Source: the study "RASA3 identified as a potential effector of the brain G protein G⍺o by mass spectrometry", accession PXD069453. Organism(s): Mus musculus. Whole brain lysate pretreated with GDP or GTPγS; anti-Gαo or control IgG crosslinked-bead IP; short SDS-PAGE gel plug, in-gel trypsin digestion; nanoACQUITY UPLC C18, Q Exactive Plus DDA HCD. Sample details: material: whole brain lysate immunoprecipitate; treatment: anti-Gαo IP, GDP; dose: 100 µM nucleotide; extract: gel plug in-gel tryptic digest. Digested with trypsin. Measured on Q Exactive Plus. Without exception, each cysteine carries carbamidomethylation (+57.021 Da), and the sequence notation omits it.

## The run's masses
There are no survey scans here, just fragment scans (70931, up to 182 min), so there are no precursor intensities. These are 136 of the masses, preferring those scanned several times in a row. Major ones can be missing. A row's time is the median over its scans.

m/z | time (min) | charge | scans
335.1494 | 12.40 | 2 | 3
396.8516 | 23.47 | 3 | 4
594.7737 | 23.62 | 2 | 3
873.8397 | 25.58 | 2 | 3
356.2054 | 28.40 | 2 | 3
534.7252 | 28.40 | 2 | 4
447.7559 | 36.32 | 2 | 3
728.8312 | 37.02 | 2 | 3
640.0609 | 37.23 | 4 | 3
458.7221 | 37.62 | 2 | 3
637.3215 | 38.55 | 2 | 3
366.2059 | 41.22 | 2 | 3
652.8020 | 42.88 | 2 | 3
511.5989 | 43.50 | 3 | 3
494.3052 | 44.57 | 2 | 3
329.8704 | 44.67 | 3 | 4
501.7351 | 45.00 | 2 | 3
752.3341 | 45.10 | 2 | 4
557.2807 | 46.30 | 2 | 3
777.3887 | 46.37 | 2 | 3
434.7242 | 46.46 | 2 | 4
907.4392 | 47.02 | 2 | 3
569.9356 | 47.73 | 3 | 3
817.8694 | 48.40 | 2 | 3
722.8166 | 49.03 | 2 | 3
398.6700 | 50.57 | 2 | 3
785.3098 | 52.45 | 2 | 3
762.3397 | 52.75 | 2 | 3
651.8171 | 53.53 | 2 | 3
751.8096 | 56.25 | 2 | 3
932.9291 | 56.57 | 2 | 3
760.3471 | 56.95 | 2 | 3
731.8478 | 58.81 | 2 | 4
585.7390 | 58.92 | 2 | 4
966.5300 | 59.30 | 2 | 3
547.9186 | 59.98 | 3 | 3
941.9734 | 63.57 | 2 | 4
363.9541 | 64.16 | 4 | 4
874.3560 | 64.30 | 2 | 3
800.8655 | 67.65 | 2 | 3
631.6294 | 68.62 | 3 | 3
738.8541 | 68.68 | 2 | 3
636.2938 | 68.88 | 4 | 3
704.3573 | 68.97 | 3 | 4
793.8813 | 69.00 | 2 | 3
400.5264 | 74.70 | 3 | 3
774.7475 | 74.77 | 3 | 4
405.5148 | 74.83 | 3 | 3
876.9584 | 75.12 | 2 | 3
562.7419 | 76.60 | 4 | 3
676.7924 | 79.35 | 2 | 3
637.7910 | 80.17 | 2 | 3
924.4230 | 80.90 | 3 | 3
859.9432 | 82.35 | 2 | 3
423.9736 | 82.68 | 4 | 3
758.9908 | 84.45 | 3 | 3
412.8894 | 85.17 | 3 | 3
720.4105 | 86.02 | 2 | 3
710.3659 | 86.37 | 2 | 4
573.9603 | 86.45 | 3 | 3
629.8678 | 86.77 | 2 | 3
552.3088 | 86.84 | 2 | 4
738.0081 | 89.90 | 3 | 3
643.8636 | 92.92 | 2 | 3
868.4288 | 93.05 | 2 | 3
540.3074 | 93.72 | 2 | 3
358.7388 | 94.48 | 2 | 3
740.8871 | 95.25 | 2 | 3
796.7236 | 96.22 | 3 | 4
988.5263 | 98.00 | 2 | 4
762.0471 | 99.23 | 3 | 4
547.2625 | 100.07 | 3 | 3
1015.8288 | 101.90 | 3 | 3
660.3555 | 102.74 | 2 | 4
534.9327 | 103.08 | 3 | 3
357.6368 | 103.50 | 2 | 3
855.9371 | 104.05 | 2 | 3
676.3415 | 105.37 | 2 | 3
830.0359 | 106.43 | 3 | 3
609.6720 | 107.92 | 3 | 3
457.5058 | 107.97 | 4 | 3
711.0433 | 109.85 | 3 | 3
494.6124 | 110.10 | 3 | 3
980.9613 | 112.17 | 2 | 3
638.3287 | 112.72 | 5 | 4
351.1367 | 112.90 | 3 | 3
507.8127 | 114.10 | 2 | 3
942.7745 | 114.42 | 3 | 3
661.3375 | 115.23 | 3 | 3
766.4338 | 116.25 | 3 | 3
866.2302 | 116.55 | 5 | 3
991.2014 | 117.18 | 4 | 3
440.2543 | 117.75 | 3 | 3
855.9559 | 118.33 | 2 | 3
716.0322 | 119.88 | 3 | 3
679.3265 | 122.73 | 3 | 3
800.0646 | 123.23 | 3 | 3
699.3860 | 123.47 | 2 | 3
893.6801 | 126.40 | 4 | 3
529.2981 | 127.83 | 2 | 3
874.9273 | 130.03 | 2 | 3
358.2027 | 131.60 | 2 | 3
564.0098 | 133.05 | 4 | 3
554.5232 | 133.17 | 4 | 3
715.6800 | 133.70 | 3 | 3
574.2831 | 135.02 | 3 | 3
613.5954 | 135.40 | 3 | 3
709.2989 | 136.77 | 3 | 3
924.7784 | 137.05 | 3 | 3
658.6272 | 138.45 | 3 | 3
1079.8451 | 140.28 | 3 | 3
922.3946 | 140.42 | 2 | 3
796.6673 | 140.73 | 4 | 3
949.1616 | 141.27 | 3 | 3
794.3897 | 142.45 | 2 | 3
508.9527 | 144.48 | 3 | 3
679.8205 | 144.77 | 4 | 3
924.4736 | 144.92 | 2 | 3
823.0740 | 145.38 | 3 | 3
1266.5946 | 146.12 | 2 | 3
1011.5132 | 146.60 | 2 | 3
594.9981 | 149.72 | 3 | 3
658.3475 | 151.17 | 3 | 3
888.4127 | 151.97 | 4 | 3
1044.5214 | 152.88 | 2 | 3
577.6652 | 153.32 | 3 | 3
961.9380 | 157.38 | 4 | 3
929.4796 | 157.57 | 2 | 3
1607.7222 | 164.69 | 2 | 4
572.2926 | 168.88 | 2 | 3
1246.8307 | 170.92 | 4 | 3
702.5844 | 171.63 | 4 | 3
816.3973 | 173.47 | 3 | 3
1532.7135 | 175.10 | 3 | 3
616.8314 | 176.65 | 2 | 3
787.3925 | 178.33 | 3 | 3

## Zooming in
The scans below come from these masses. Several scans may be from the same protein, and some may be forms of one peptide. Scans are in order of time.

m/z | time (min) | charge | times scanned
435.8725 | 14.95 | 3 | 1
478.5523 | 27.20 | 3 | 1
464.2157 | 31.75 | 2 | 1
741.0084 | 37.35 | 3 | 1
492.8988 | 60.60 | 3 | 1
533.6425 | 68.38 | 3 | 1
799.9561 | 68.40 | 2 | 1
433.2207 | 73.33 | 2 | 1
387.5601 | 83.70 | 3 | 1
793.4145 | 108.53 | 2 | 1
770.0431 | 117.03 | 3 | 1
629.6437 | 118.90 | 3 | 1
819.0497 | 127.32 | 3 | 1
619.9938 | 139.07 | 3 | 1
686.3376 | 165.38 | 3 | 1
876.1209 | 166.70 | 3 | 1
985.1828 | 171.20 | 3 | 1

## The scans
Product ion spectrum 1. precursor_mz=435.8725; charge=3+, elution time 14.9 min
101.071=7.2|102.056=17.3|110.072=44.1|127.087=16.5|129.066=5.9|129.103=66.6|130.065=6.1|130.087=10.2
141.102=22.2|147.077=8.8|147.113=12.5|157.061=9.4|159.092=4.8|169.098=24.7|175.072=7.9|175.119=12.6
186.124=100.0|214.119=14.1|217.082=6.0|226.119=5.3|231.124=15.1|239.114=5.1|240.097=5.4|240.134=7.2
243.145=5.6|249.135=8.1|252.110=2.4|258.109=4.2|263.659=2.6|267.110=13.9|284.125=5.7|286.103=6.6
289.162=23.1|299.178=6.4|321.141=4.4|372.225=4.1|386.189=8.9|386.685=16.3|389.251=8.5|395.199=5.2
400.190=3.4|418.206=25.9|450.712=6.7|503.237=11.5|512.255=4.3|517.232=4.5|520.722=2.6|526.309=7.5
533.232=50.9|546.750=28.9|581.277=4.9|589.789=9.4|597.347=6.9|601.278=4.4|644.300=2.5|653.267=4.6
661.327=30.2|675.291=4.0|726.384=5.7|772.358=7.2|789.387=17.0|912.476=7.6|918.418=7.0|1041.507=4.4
Ions assigned: y1 +R (175.119) | y2 +N (289.162) | y3 +E (418.206) | y4 +D (533.232) | y5 +K (661.327) | y6 +Q (789.387) | y6^2 (395.199) | y8^2 +SE (503.237) | y9^2 +S (546.750) | b2 +NV (214.119) | b5 +SSE (517.232) | y3-18 (400.190) | y5-17 (644.300) | y6-17 (772.358) | y6-18^2 (386.189) | y6-17^2 (386.685) | y7-18^2 (450.712) | b3-17 (284.125) | a2 (186.124) | int(SS-28) (147.077) | int(SS-18) (157.061) | int(SS) (175.072) | int(SE) (217.082) | int(EQ-18) (240.097) | int(EQ) (258.109) | Q immonium (101.071) | E immonium (102.056)
Leading candidate: NVSSEQKDENR
Confidence: confident
Another precursor seems to contribute: KHEWEAHNKK [z=3] - y1 (147.113) | y3 (389.251) | y4 (526.309) | y5 (597.347) | y7 (912.476) | b7 (918.418) | y8 (1041.507)

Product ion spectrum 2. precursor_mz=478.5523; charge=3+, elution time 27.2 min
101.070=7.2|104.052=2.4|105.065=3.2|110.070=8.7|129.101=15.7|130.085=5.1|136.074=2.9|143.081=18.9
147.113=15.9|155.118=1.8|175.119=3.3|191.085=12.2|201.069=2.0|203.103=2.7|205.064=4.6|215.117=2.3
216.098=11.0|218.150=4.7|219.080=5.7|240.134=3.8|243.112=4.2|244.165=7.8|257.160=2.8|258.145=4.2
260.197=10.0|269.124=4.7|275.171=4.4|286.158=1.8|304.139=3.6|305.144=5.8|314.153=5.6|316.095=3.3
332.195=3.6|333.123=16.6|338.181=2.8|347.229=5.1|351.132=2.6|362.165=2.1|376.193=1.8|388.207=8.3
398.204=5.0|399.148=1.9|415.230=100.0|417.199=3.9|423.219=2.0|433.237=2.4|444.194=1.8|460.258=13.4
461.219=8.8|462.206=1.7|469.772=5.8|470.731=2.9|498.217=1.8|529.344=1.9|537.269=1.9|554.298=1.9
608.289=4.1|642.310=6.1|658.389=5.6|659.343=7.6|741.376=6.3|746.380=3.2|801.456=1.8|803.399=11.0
Ions assigned: y1 +R (175.119) | y3 +NS (376.193) | y6 +PSV (659.343) | y7 +S (746.380) | y8 +G (803.399) | y9^2 +H (470.731) | y12^2 +SST (608.289) | b2 +SM (219.080) | b2-18 (201.069) | a2 (191.085) | M immonium (104.052) | H immonium (110.070)
Leading candidate: SMSSTHGSPSVNSR
Confidence: confident

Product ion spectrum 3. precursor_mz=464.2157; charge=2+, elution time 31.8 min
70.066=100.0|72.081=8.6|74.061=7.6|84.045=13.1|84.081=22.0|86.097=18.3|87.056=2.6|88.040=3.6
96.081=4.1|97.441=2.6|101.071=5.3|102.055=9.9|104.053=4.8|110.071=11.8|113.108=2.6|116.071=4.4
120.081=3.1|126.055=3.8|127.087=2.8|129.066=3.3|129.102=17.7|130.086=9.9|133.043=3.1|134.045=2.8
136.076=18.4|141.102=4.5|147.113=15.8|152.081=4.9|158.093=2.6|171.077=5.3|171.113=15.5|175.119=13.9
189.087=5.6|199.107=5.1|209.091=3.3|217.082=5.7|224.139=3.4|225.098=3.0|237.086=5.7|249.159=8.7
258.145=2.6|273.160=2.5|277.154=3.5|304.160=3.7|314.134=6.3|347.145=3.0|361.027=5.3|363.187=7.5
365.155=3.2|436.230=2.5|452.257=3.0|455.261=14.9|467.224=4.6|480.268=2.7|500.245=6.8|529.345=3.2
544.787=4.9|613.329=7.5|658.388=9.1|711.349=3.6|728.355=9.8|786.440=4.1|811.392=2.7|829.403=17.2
Ions assigned: y1 +K (147.113) | y4 +YAA (452.257) | y6 +MQ (711.349) | b2 +TD (217.082) | y1-18 (129.102) | y1-17 (130.086) | a1 (74.061) | a2 (189.087) | Q-17 immonium (84.045) | K-17 immonium (84.081) | D immonium (88.040) | Q immonium (101.071) | M immonium (104.053) | Y immonium (136.076)
Leading candidate: TDMQYAAK
Confidence: probable

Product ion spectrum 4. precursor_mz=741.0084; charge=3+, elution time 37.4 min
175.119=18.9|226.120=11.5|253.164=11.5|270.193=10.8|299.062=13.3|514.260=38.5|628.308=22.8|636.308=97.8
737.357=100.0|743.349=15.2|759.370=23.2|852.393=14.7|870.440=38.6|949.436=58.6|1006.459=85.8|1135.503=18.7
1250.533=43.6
Ions assigned: y1 +R (175.119) | y5 (636.308) | y6 +T (737.357) | y7 +D (852.393) | y8 +P (949.436) | y9 +G (1006.459) | y10 +E (1135.503) | y11 +D (1250.533) | b2 +LR (270.193) | b4 +ED (514.260) | b5 +N (628.308) | b7 +NK (870.440) | b2-17 (253.164)
Leading candidate: LREDNNKTDEGPDTPSYNR
Confidence: confident

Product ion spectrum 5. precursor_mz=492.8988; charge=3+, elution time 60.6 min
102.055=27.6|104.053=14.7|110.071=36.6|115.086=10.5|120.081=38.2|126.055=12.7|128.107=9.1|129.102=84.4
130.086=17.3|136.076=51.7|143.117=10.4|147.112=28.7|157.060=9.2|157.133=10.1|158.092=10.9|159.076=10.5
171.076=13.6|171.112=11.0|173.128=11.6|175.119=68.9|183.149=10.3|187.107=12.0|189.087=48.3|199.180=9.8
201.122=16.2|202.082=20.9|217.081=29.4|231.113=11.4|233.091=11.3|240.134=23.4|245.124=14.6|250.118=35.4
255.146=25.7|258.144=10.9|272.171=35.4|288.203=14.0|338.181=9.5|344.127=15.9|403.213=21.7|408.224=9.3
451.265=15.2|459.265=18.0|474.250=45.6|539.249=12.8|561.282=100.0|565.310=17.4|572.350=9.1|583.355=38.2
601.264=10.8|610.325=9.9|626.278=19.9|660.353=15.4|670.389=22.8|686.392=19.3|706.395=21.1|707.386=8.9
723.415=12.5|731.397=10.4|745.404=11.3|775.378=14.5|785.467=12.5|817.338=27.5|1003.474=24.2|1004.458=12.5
Ions assigned: y1 +R (175.119) | y2 +P (272.171) | y3 +M (403.213) | y4 +A (474.250) | y5 +S (561.282) | y6 +V (660.353) | y7 +D (775.378) | y9 +PM (1003.474) | b2 +SE (217.081) | b7 (817.338) | y1-17 (158.092) | y2-17 (255.146) | a2 (189.087) | int(VSA-18) (240.134) | int(VSA) (258.144) | int(PMD) (344.127) | int(PMDVSA) (601.264) | E immonium (102.055) | M immonium (104.053)
Leading candidate: SEEKPMDVSAMPR
Confidence: confident

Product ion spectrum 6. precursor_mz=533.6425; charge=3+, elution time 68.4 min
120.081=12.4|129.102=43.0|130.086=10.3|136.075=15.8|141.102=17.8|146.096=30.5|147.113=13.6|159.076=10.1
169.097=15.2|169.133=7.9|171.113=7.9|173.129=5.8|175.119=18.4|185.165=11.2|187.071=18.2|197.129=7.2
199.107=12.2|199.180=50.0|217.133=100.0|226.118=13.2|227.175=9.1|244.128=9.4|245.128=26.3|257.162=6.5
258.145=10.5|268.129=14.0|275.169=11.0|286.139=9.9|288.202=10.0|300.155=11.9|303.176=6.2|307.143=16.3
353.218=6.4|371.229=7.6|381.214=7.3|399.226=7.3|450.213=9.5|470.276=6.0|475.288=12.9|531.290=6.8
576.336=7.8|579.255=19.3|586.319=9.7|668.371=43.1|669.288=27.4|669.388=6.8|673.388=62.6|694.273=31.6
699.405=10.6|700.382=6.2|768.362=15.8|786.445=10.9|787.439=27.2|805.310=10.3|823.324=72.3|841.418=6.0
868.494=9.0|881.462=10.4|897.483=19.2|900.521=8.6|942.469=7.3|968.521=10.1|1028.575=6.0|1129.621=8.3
Ions assigned: y1 +K (147.113) | y2 +Q (275.169) | y4 +SL (475.288) | y5 +T (576.336) | y6 +P (673.388) | y7 +N (787.439) | y8 +L (900.521) | y9 +Q (1028.575) | y10 +T (1129.621) | b2 +II (227.175) | b6 (699.405) | y1-18 (129.102) | y1-17 (130.086) | y2-18 (257.162) | y2-17 (258.145) | y3-17 (371.229) | a2 (199.180) | int(PTS-18) (268.129) | int(PTS) (286.139) | int(PTSL) (399.226)
Leading candidate: IIDKTQLNPTSLQK
Confidence: confident

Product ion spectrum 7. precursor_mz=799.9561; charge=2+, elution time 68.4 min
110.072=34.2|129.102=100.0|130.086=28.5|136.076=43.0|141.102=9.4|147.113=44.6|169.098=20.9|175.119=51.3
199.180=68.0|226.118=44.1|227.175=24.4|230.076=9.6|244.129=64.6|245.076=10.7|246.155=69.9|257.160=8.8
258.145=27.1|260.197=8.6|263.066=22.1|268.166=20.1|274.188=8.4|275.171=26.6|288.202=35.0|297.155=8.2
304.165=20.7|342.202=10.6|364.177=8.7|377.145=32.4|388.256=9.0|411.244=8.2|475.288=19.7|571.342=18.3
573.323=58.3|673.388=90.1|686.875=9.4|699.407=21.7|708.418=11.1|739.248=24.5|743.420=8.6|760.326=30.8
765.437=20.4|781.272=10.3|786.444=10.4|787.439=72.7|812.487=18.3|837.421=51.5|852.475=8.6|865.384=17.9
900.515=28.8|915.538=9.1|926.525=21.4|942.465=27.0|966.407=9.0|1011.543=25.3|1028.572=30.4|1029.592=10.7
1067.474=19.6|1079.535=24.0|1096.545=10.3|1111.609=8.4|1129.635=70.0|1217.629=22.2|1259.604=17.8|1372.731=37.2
The same neutral mass as scan 6, at another charge and at about the same time. Shared peaks include scan 6's b6, y1, y2, y4, y6, y7, y8 and y9.
Ions assigned: y1 +K (147.113) | y2 +Q (275.171) | y3 +L (388.256) | y4 +S (475.288) | y6 +PT (673.388) | y7 +N (787.439) | y8 +L (900.515) | y9 +Q (1028.572) | y12 +DKT (1372.731) | y12^2 (686.875) | y13^2 +I (743.420) | b2 +II (227.175) | b3 +D (342.202) | b5 +KT (571.342) | b6 +Q (699.407) | b7 +L (812.487) | b8 +N (926.525) | y1-18 (129.102) | y1-17 (130.086) | y2-18 (257.160) | y2-17 (258.145) | y9-17 (1011.543) | y10-18 (1111.609) | a2 (199.180) | int(DK) (244.129)
Leading candidate: IIDKTQLNPTSLQK
Confidence: confident

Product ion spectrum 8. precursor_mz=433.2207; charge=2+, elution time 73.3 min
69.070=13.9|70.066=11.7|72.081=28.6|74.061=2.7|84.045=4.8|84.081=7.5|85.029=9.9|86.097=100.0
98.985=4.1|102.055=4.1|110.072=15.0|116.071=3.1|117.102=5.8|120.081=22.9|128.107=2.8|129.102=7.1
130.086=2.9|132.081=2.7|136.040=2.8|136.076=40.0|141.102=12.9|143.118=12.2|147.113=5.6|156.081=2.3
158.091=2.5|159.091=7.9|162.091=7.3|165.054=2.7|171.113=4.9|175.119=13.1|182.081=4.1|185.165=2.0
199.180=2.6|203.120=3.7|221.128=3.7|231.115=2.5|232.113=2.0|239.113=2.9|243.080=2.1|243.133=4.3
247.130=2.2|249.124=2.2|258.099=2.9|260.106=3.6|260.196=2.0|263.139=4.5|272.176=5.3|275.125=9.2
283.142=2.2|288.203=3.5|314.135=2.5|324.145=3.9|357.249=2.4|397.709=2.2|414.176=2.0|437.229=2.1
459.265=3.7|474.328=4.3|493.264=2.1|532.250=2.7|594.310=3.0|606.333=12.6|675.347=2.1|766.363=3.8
Ions assigned: y1 +R (175.119) | y2 +L (288.203) | y4 +GN (459.265) | y5 +F (606.333) | b2 +QM (260.106) | y1-17 (158.091) | b2-17 (243.080) | a2 (232.113) | Q-17 immonium (84.045) | L/I immonium (86.097) | F immonium (120.081)
Leading candidate: QMFGNLR
Confidence: possible
Close rivals: VCFNLGR [unlikely]
More than one sequence is compatible with the scan.

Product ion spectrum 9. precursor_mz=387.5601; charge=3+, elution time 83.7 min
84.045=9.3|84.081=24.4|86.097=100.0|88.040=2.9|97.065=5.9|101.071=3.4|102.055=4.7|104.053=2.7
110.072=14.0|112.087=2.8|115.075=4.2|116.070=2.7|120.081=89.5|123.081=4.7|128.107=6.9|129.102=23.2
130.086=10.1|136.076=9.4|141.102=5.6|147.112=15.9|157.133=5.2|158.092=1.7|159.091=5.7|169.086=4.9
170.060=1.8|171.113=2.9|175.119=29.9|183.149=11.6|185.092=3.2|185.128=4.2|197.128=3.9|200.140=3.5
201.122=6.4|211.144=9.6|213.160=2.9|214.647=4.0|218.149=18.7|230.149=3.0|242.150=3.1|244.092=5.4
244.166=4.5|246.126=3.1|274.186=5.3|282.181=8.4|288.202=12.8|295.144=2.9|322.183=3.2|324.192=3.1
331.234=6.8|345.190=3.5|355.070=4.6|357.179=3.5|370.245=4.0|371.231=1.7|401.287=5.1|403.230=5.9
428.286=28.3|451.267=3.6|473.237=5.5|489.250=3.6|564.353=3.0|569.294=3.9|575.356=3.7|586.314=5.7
Ions assigned: y1 +K (147.112) | y2 +A (218.149) | y3 +L (331.234) | y4 +P (428.286) | y4^2 (214.647) | y5 +F (575.356) | b2 +TK (230.149) | b4 +DQ (473.237) | b5 +L (586.314) | y1-18 (129.102) | y1-17 (130.086) | y2-18 (200.140) | y2-17 (201.122) | b5-17 (569.294) | int(LA-28) (157.133) | int(PL-28) (183.149) | int(LA) (185.128) | int(PL) (211.144) | int(QL) (242.150) | int(DQ) (244.092) | int(PLA) (282.181) | int(DQL) (357.179) | Q-17 immonium (84.045) | K-17 immonium (84.081) | L/I immonium (86.097) | D immonium (88.040) | Q immonium (101.071) | F immonium (120.081)
Leading candidate: TKDQLFPLAK
Confidence: confident

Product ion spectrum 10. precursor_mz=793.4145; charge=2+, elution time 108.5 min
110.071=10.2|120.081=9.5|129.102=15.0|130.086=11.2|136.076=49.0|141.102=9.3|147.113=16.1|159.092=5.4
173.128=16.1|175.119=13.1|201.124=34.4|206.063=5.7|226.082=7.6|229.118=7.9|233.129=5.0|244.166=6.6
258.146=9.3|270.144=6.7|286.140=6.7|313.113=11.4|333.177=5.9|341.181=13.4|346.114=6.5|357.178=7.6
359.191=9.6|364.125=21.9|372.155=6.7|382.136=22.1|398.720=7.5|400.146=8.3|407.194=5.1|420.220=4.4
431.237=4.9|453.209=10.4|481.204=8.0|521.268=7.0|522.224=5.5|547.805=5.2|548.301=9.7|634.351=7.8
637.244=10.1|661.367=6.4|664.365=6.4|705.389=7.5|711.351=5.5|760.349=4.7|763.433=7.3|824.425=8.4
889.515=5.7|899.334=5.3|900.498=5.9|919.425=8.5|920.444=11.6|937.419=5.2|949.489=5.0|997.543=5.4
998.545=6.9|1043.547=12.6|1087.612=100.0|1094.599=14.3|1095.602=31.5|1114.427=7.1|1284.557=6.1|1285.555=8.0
Ions assigned: y1 +R (175.119) | y4 +SAS (420.220) | y5 +T (521.268) | y6 +L (634.351) | y7 +A (705.389) | y9 +AL (889.515) | y11 +PT (1087.612) | b2 +[-17.0265]-QN (226.082) | b3 +S (313.113) | b4 +S (400.146) | b4-18 (382.136) | b5-18 (481.204) | int(PTA) (270.144)
Leading candidate: [-17.0265]-QNSSVPTALALTSASR
Confidence: confident

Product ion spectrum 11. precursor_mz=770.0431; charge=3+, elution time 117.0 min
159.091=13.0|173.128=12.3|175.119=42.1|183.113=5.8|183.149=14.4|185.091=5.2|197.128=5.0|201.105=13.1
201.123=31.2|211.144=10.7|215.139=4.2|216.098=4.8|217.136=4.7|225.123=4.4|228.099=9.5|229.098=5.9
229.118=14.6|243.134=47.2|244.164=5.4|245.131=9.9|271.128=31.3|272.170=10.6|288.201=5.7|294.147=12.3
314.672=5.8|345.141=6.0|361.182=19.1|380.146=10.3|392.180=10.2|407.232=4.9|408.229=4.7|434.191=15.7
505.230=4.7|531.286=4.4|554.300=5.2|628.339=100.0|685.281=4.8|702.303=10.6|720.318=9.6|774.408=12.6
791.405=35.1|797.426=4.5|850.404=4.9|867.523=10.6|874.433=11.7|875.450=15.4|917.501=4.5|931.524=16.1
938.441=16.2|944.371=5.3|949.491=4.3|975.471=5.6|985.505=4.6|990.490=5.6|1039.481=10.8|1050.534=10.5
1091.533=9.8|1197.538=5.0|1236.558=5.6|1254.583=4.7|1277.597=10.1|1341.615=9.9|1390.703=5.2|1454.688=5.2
Ions assigned: y1 +R (175.119) | y2 +L (288.201) | y8 (774.408) | y9 +T (875.450) | y10 +D (990.490) | y11 +T (1091.533) | b2 +LM (245.131) | a2 (217.136)
Leading candidate: LMELSATVENETDTGDAGVSLR
Confidence: probable

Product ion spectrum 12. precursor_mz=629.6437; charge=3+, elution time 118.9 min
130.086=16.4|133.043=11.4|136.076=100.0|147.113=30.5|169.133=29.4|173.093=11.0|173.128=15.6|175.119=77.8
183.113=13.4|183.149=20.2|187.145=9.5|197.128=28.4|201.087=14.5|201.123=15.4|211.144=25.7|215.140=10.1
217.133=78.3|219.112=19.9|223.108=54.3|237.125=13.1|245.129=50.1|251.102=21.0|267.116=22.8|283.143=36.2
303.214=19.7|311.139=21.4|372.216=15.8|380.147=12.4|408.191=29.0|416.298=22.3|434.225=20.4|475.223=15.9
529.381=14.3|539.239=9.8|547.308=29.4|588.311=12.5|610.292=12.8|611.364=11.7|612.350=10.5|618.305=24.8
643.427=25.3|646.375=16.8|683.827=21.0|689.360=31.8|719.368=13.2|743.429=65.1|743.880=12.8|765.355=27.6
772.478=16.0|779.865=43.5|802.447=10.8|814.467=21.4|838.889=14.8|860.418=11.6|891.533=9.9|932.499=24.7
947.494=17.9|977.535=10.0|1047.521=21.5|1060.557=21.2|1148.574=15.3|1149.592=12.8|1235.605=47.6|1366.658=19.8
Ions assigned: y1 +R (175.119) | y2 +K (303.214) | y3 +L (416.298) | y4 +L (529.381) | y5 +N (643.427) | y6 +E (772.478) | y7 +C (932.499) | y8 +D (1047.521) | y9 +T (1148.574) | y10 +S (1235.605) | y10^2 (618.305) | y11 +M (1366.658) | y11^2 (683.827) | y12^2 +Y (765.355) | y13^2 +F (838.889) | b2 +IP (211.144) | a2 (183.149) | int(PFY) (408.191) | C(cam) immonium (133.043) | Y immonium (136.076)
Leading candidate: IPFYMSTDCENLLKR
Confidence: confident

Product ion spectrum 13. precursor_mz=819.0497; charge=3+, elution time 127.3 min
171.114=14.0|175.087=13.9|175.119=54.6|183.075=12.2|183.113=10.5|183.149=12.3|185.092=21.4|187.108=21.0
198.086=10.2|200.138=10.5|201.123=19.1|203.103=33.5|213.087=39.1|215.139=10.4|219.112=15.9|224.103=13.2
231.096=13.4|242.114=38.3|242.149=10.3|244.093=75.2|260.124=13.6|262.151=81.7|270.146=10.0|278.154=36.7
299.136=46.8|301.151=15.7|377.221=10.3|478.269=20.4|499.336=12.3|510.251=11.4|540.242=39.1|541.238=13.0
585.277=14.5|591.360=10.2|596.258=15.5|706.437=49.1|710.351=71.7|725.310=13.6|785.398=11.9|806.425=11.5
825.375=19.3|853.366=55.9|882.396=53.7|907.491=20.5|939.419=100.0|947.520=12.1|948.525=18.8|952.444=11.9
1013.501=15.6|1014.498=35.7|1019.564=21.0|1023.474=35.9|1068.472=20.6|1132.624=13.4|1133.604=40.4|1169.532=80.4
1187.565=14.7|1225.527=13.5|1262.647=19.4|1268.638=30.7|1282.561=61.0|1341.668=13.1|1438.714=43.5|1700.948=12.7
Ions assigned: y1 +R (175.119) | y2 +S (262.151) | y4 +YD (540.242) | y6 +GL (710.351) | y7 +N[+0.9840] (825.375) | y8 +G (882.396) | y9 +G (939.419) | b2 +SV (187.108) | b3 +N (301.151) | b9 (1013.501) | b11 +SS (1187.565) | b12-18 (1268.638) | int(EGG) (244.093)
Leading candidate: SVNLSDHFLSSVTEGGN[+0.9840]GLYDSR
Confidence: confident

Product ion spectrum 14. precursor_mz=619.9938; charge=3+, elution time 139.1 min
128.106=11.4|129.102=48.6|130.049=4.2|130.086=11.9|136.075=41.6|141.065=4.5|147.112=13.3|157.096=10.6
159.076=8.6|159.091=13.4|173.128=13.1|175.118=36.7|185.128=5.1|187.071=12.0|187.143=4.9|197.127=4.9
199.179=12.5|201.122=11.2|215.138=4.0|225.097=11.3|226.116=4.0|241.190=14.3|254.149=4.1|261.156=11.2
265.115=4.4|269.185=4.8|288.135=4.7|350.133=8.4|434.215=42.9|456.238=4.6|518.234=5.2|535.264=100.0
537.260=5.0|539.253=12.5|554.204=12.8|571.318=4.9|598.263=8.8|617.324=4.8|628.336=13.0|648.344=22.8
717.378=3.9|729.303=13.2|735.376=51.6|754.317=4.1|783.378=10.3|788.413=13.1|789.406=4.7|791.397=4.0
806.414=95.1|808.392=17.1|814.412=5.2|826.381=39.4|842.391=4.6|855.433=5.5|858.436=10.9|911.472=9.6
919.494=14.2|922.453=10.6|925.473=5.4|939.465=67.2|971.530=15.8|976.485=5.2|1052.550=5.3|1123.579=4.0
Ions assigned: y1 +R (175.118) | y4 +GMA (434.215) | y5 +T (535.264) | y6 +I (648.344) | y7 +S (735.376) | y8 +A (806.414) | y9 +I (919.494) | y12^2 +SNI (617.324) | b2 +GV (157.096) | b3 +M (288.135) | b8 (826.381) | b9 +I (939.465) | b10 +I (1052.550) | b11 +A (1123.579) | y5-17 (518.234) | y8-18 (788.413) | a2 (129.102) | a9 (911.472) | int(AS-18) (141.065) | int(AS) (159.076) | int(IS-28) (173.128) | int(IA) (185.128) | int(IT-28) (187.143) | int(IT-18) (197.127) | int(IS) (201.122) | int(IT) (215.138) | int(SH) (225.097)
Leading candidate: GVMISHSNIIASITGMAR
Confidence: confident

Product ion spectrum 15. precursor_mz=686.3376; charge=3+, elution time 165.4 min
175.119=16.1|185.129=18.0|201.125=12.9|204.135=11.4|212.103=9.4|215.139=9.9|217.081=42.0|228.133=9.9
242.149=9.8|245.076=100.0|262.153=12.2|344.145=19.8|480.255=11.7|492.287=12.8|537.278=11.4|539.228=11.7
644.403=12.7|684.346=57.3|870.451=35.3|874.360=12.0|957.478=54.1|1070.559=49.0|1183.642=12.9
Ions assigned: y1 +R (175.119) | y2 +S (262.153) | y4 +QF (537.278) | y5 +F (684.346) | y7 +SV (870.451) | y8 +S (957.478) | y9 +L (1070.559) | y10 +L (1183.642) | b2 +DE (245.076) | b3 +V (344.145) | b8 (874.360) | a2 (217.081) | int(LS) (201.125) | int(NL) (228.133)
Leading candidate: DEVMGDNLLLSSVFQFSR
Confidence: confident

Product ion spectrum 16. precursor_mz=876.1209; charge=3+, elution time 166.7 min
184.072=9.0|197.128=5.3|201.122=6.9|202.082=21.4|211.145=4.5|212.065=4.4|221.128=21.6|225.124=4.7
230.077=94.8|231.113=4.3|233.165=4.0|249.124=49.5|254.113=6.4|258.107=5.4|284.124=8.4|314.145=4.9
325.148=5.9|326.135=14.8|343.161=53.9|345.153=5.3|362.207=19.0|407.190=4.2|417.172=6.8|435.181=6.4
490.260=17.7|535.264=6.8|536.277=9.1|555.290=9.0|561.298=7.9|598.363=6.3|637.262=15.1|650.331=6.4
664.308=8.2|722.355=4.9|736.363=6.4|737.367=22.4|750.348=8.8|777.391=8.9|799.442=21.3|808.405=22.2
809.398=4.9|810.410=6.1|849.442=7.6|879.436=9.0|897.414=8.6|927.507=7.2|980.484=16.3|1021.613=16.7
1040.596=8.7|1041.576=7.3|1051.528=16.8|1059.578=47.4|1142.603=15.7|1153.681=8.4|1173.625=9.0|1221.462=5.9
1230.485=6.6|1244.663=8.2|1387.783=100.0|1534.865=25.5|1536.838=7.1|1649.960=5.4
Ions assigned: y6 (799.442) | y7 +Q (927.507) | y8 +L (1040.596) | y9 +L (1153.681) | y11 +PH (1387.783) | y12 +F (1534.865) | y19^2 (1142.603) | b2 +ND (230.077) | b3 +I (343.161) | b2-18 (212.065) | b3-18 (325.148) | b3-17 (326.135) | a2 (202.082) | int(PV) (197.128) | int(IP) (211.145) | int(PSSYMA) (637.262)
Leading candidate: NDIPSSYMALFPHLLQPVLWER
Confidence: probable

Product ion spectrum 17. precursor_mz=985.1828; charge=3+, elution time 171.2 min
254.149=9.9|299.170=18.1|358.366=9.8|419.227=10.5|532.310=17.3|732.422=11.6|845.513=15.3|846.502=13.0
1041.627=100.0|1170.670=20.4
Ions assigned: y5 (419.227) | y6 +L (532.310) | y8 +SI (732.422) | y9 +L (845.513) | y11 +PV (1041.627) | y12 +E (1170.670) | b3 +ANL (299.170)
Leading candidate: ANLQDSGEQDELLKEIEPVLSILTGGGK
Confidence: probable

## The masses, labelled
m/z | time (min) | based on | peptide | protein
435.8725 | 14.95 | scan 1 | NVSSEQKDENR | Mark3
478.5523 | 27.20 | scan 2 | SMSSTHGSPSVNSR | Cep170
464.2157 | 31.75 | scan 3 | TDMQYAAK | Dnajb14
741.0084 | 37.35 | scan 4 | LREDNNKTDEGPDTPSYNR | Cep170
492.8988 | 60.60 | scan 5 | SEEKPMDVSAMPR | Cep170
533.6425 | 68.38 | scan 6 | IIDKTQLNPTSLQK | Mark3 (or a close relative)
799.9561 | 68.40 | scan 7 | IIDKTQLNPTSLQK | Mark3 (or a close relative)
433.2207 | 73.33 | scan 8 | QMFGNLR (only a guess) | -
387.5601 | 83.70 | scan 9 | TKDQLFPLAK | Nos1
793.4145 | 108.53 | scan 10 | [-17.0265]-QNSSVPTALALTSASR | Cep170
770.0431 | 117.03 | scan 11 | LMELSATVENETDTGDAGVSLR | Cep170
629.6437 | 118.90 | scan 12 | IPFYMSTDCENLLKR | Mark3
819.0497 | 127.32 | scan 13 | SVNLSDHFLSSVTEGGN[+0.9840]GLYDSR | Dzank1
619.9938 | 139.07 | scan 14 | GVMISHSNIIASITGMAR | Acsl3
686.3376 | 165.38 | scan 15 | DEVMGDNLLLSSVFQFSR | Cep170
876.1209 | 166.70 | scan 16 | NDIPSSYMALFPHLLQPVLWER | Cse1l
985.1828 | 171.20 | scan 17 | ANLQDSGEQDELLKEIEPVLSILTGGGK | Nos1

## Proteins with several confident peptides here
- Scans 1, 6, 7 and 12: 3 peptides of MAP/microtubule affinity-regulating kinase 3 (Mark3, Q03141). These scans cover residues 86-99, 272-286 and 641-651 of its 753 residues. 1 of the peptides could also come from a close relative.
- Scans 2, 4, 5, 10, 11 and 15: 6 peptides of Centrosomal protein of 170 kDa (Cep170, Q6A065). These scans cover residues 159-171, 600-621, 850-865, 899-917, 1206-1219 and 1409-1426 of its 1588 residues.
- Scans 9 and 17: 2 peptides of Nitric oxide synthase 1 (Nos1, Q9Z0J4). These scans cover residues 189-216 and 350-359 of its 1429 residues.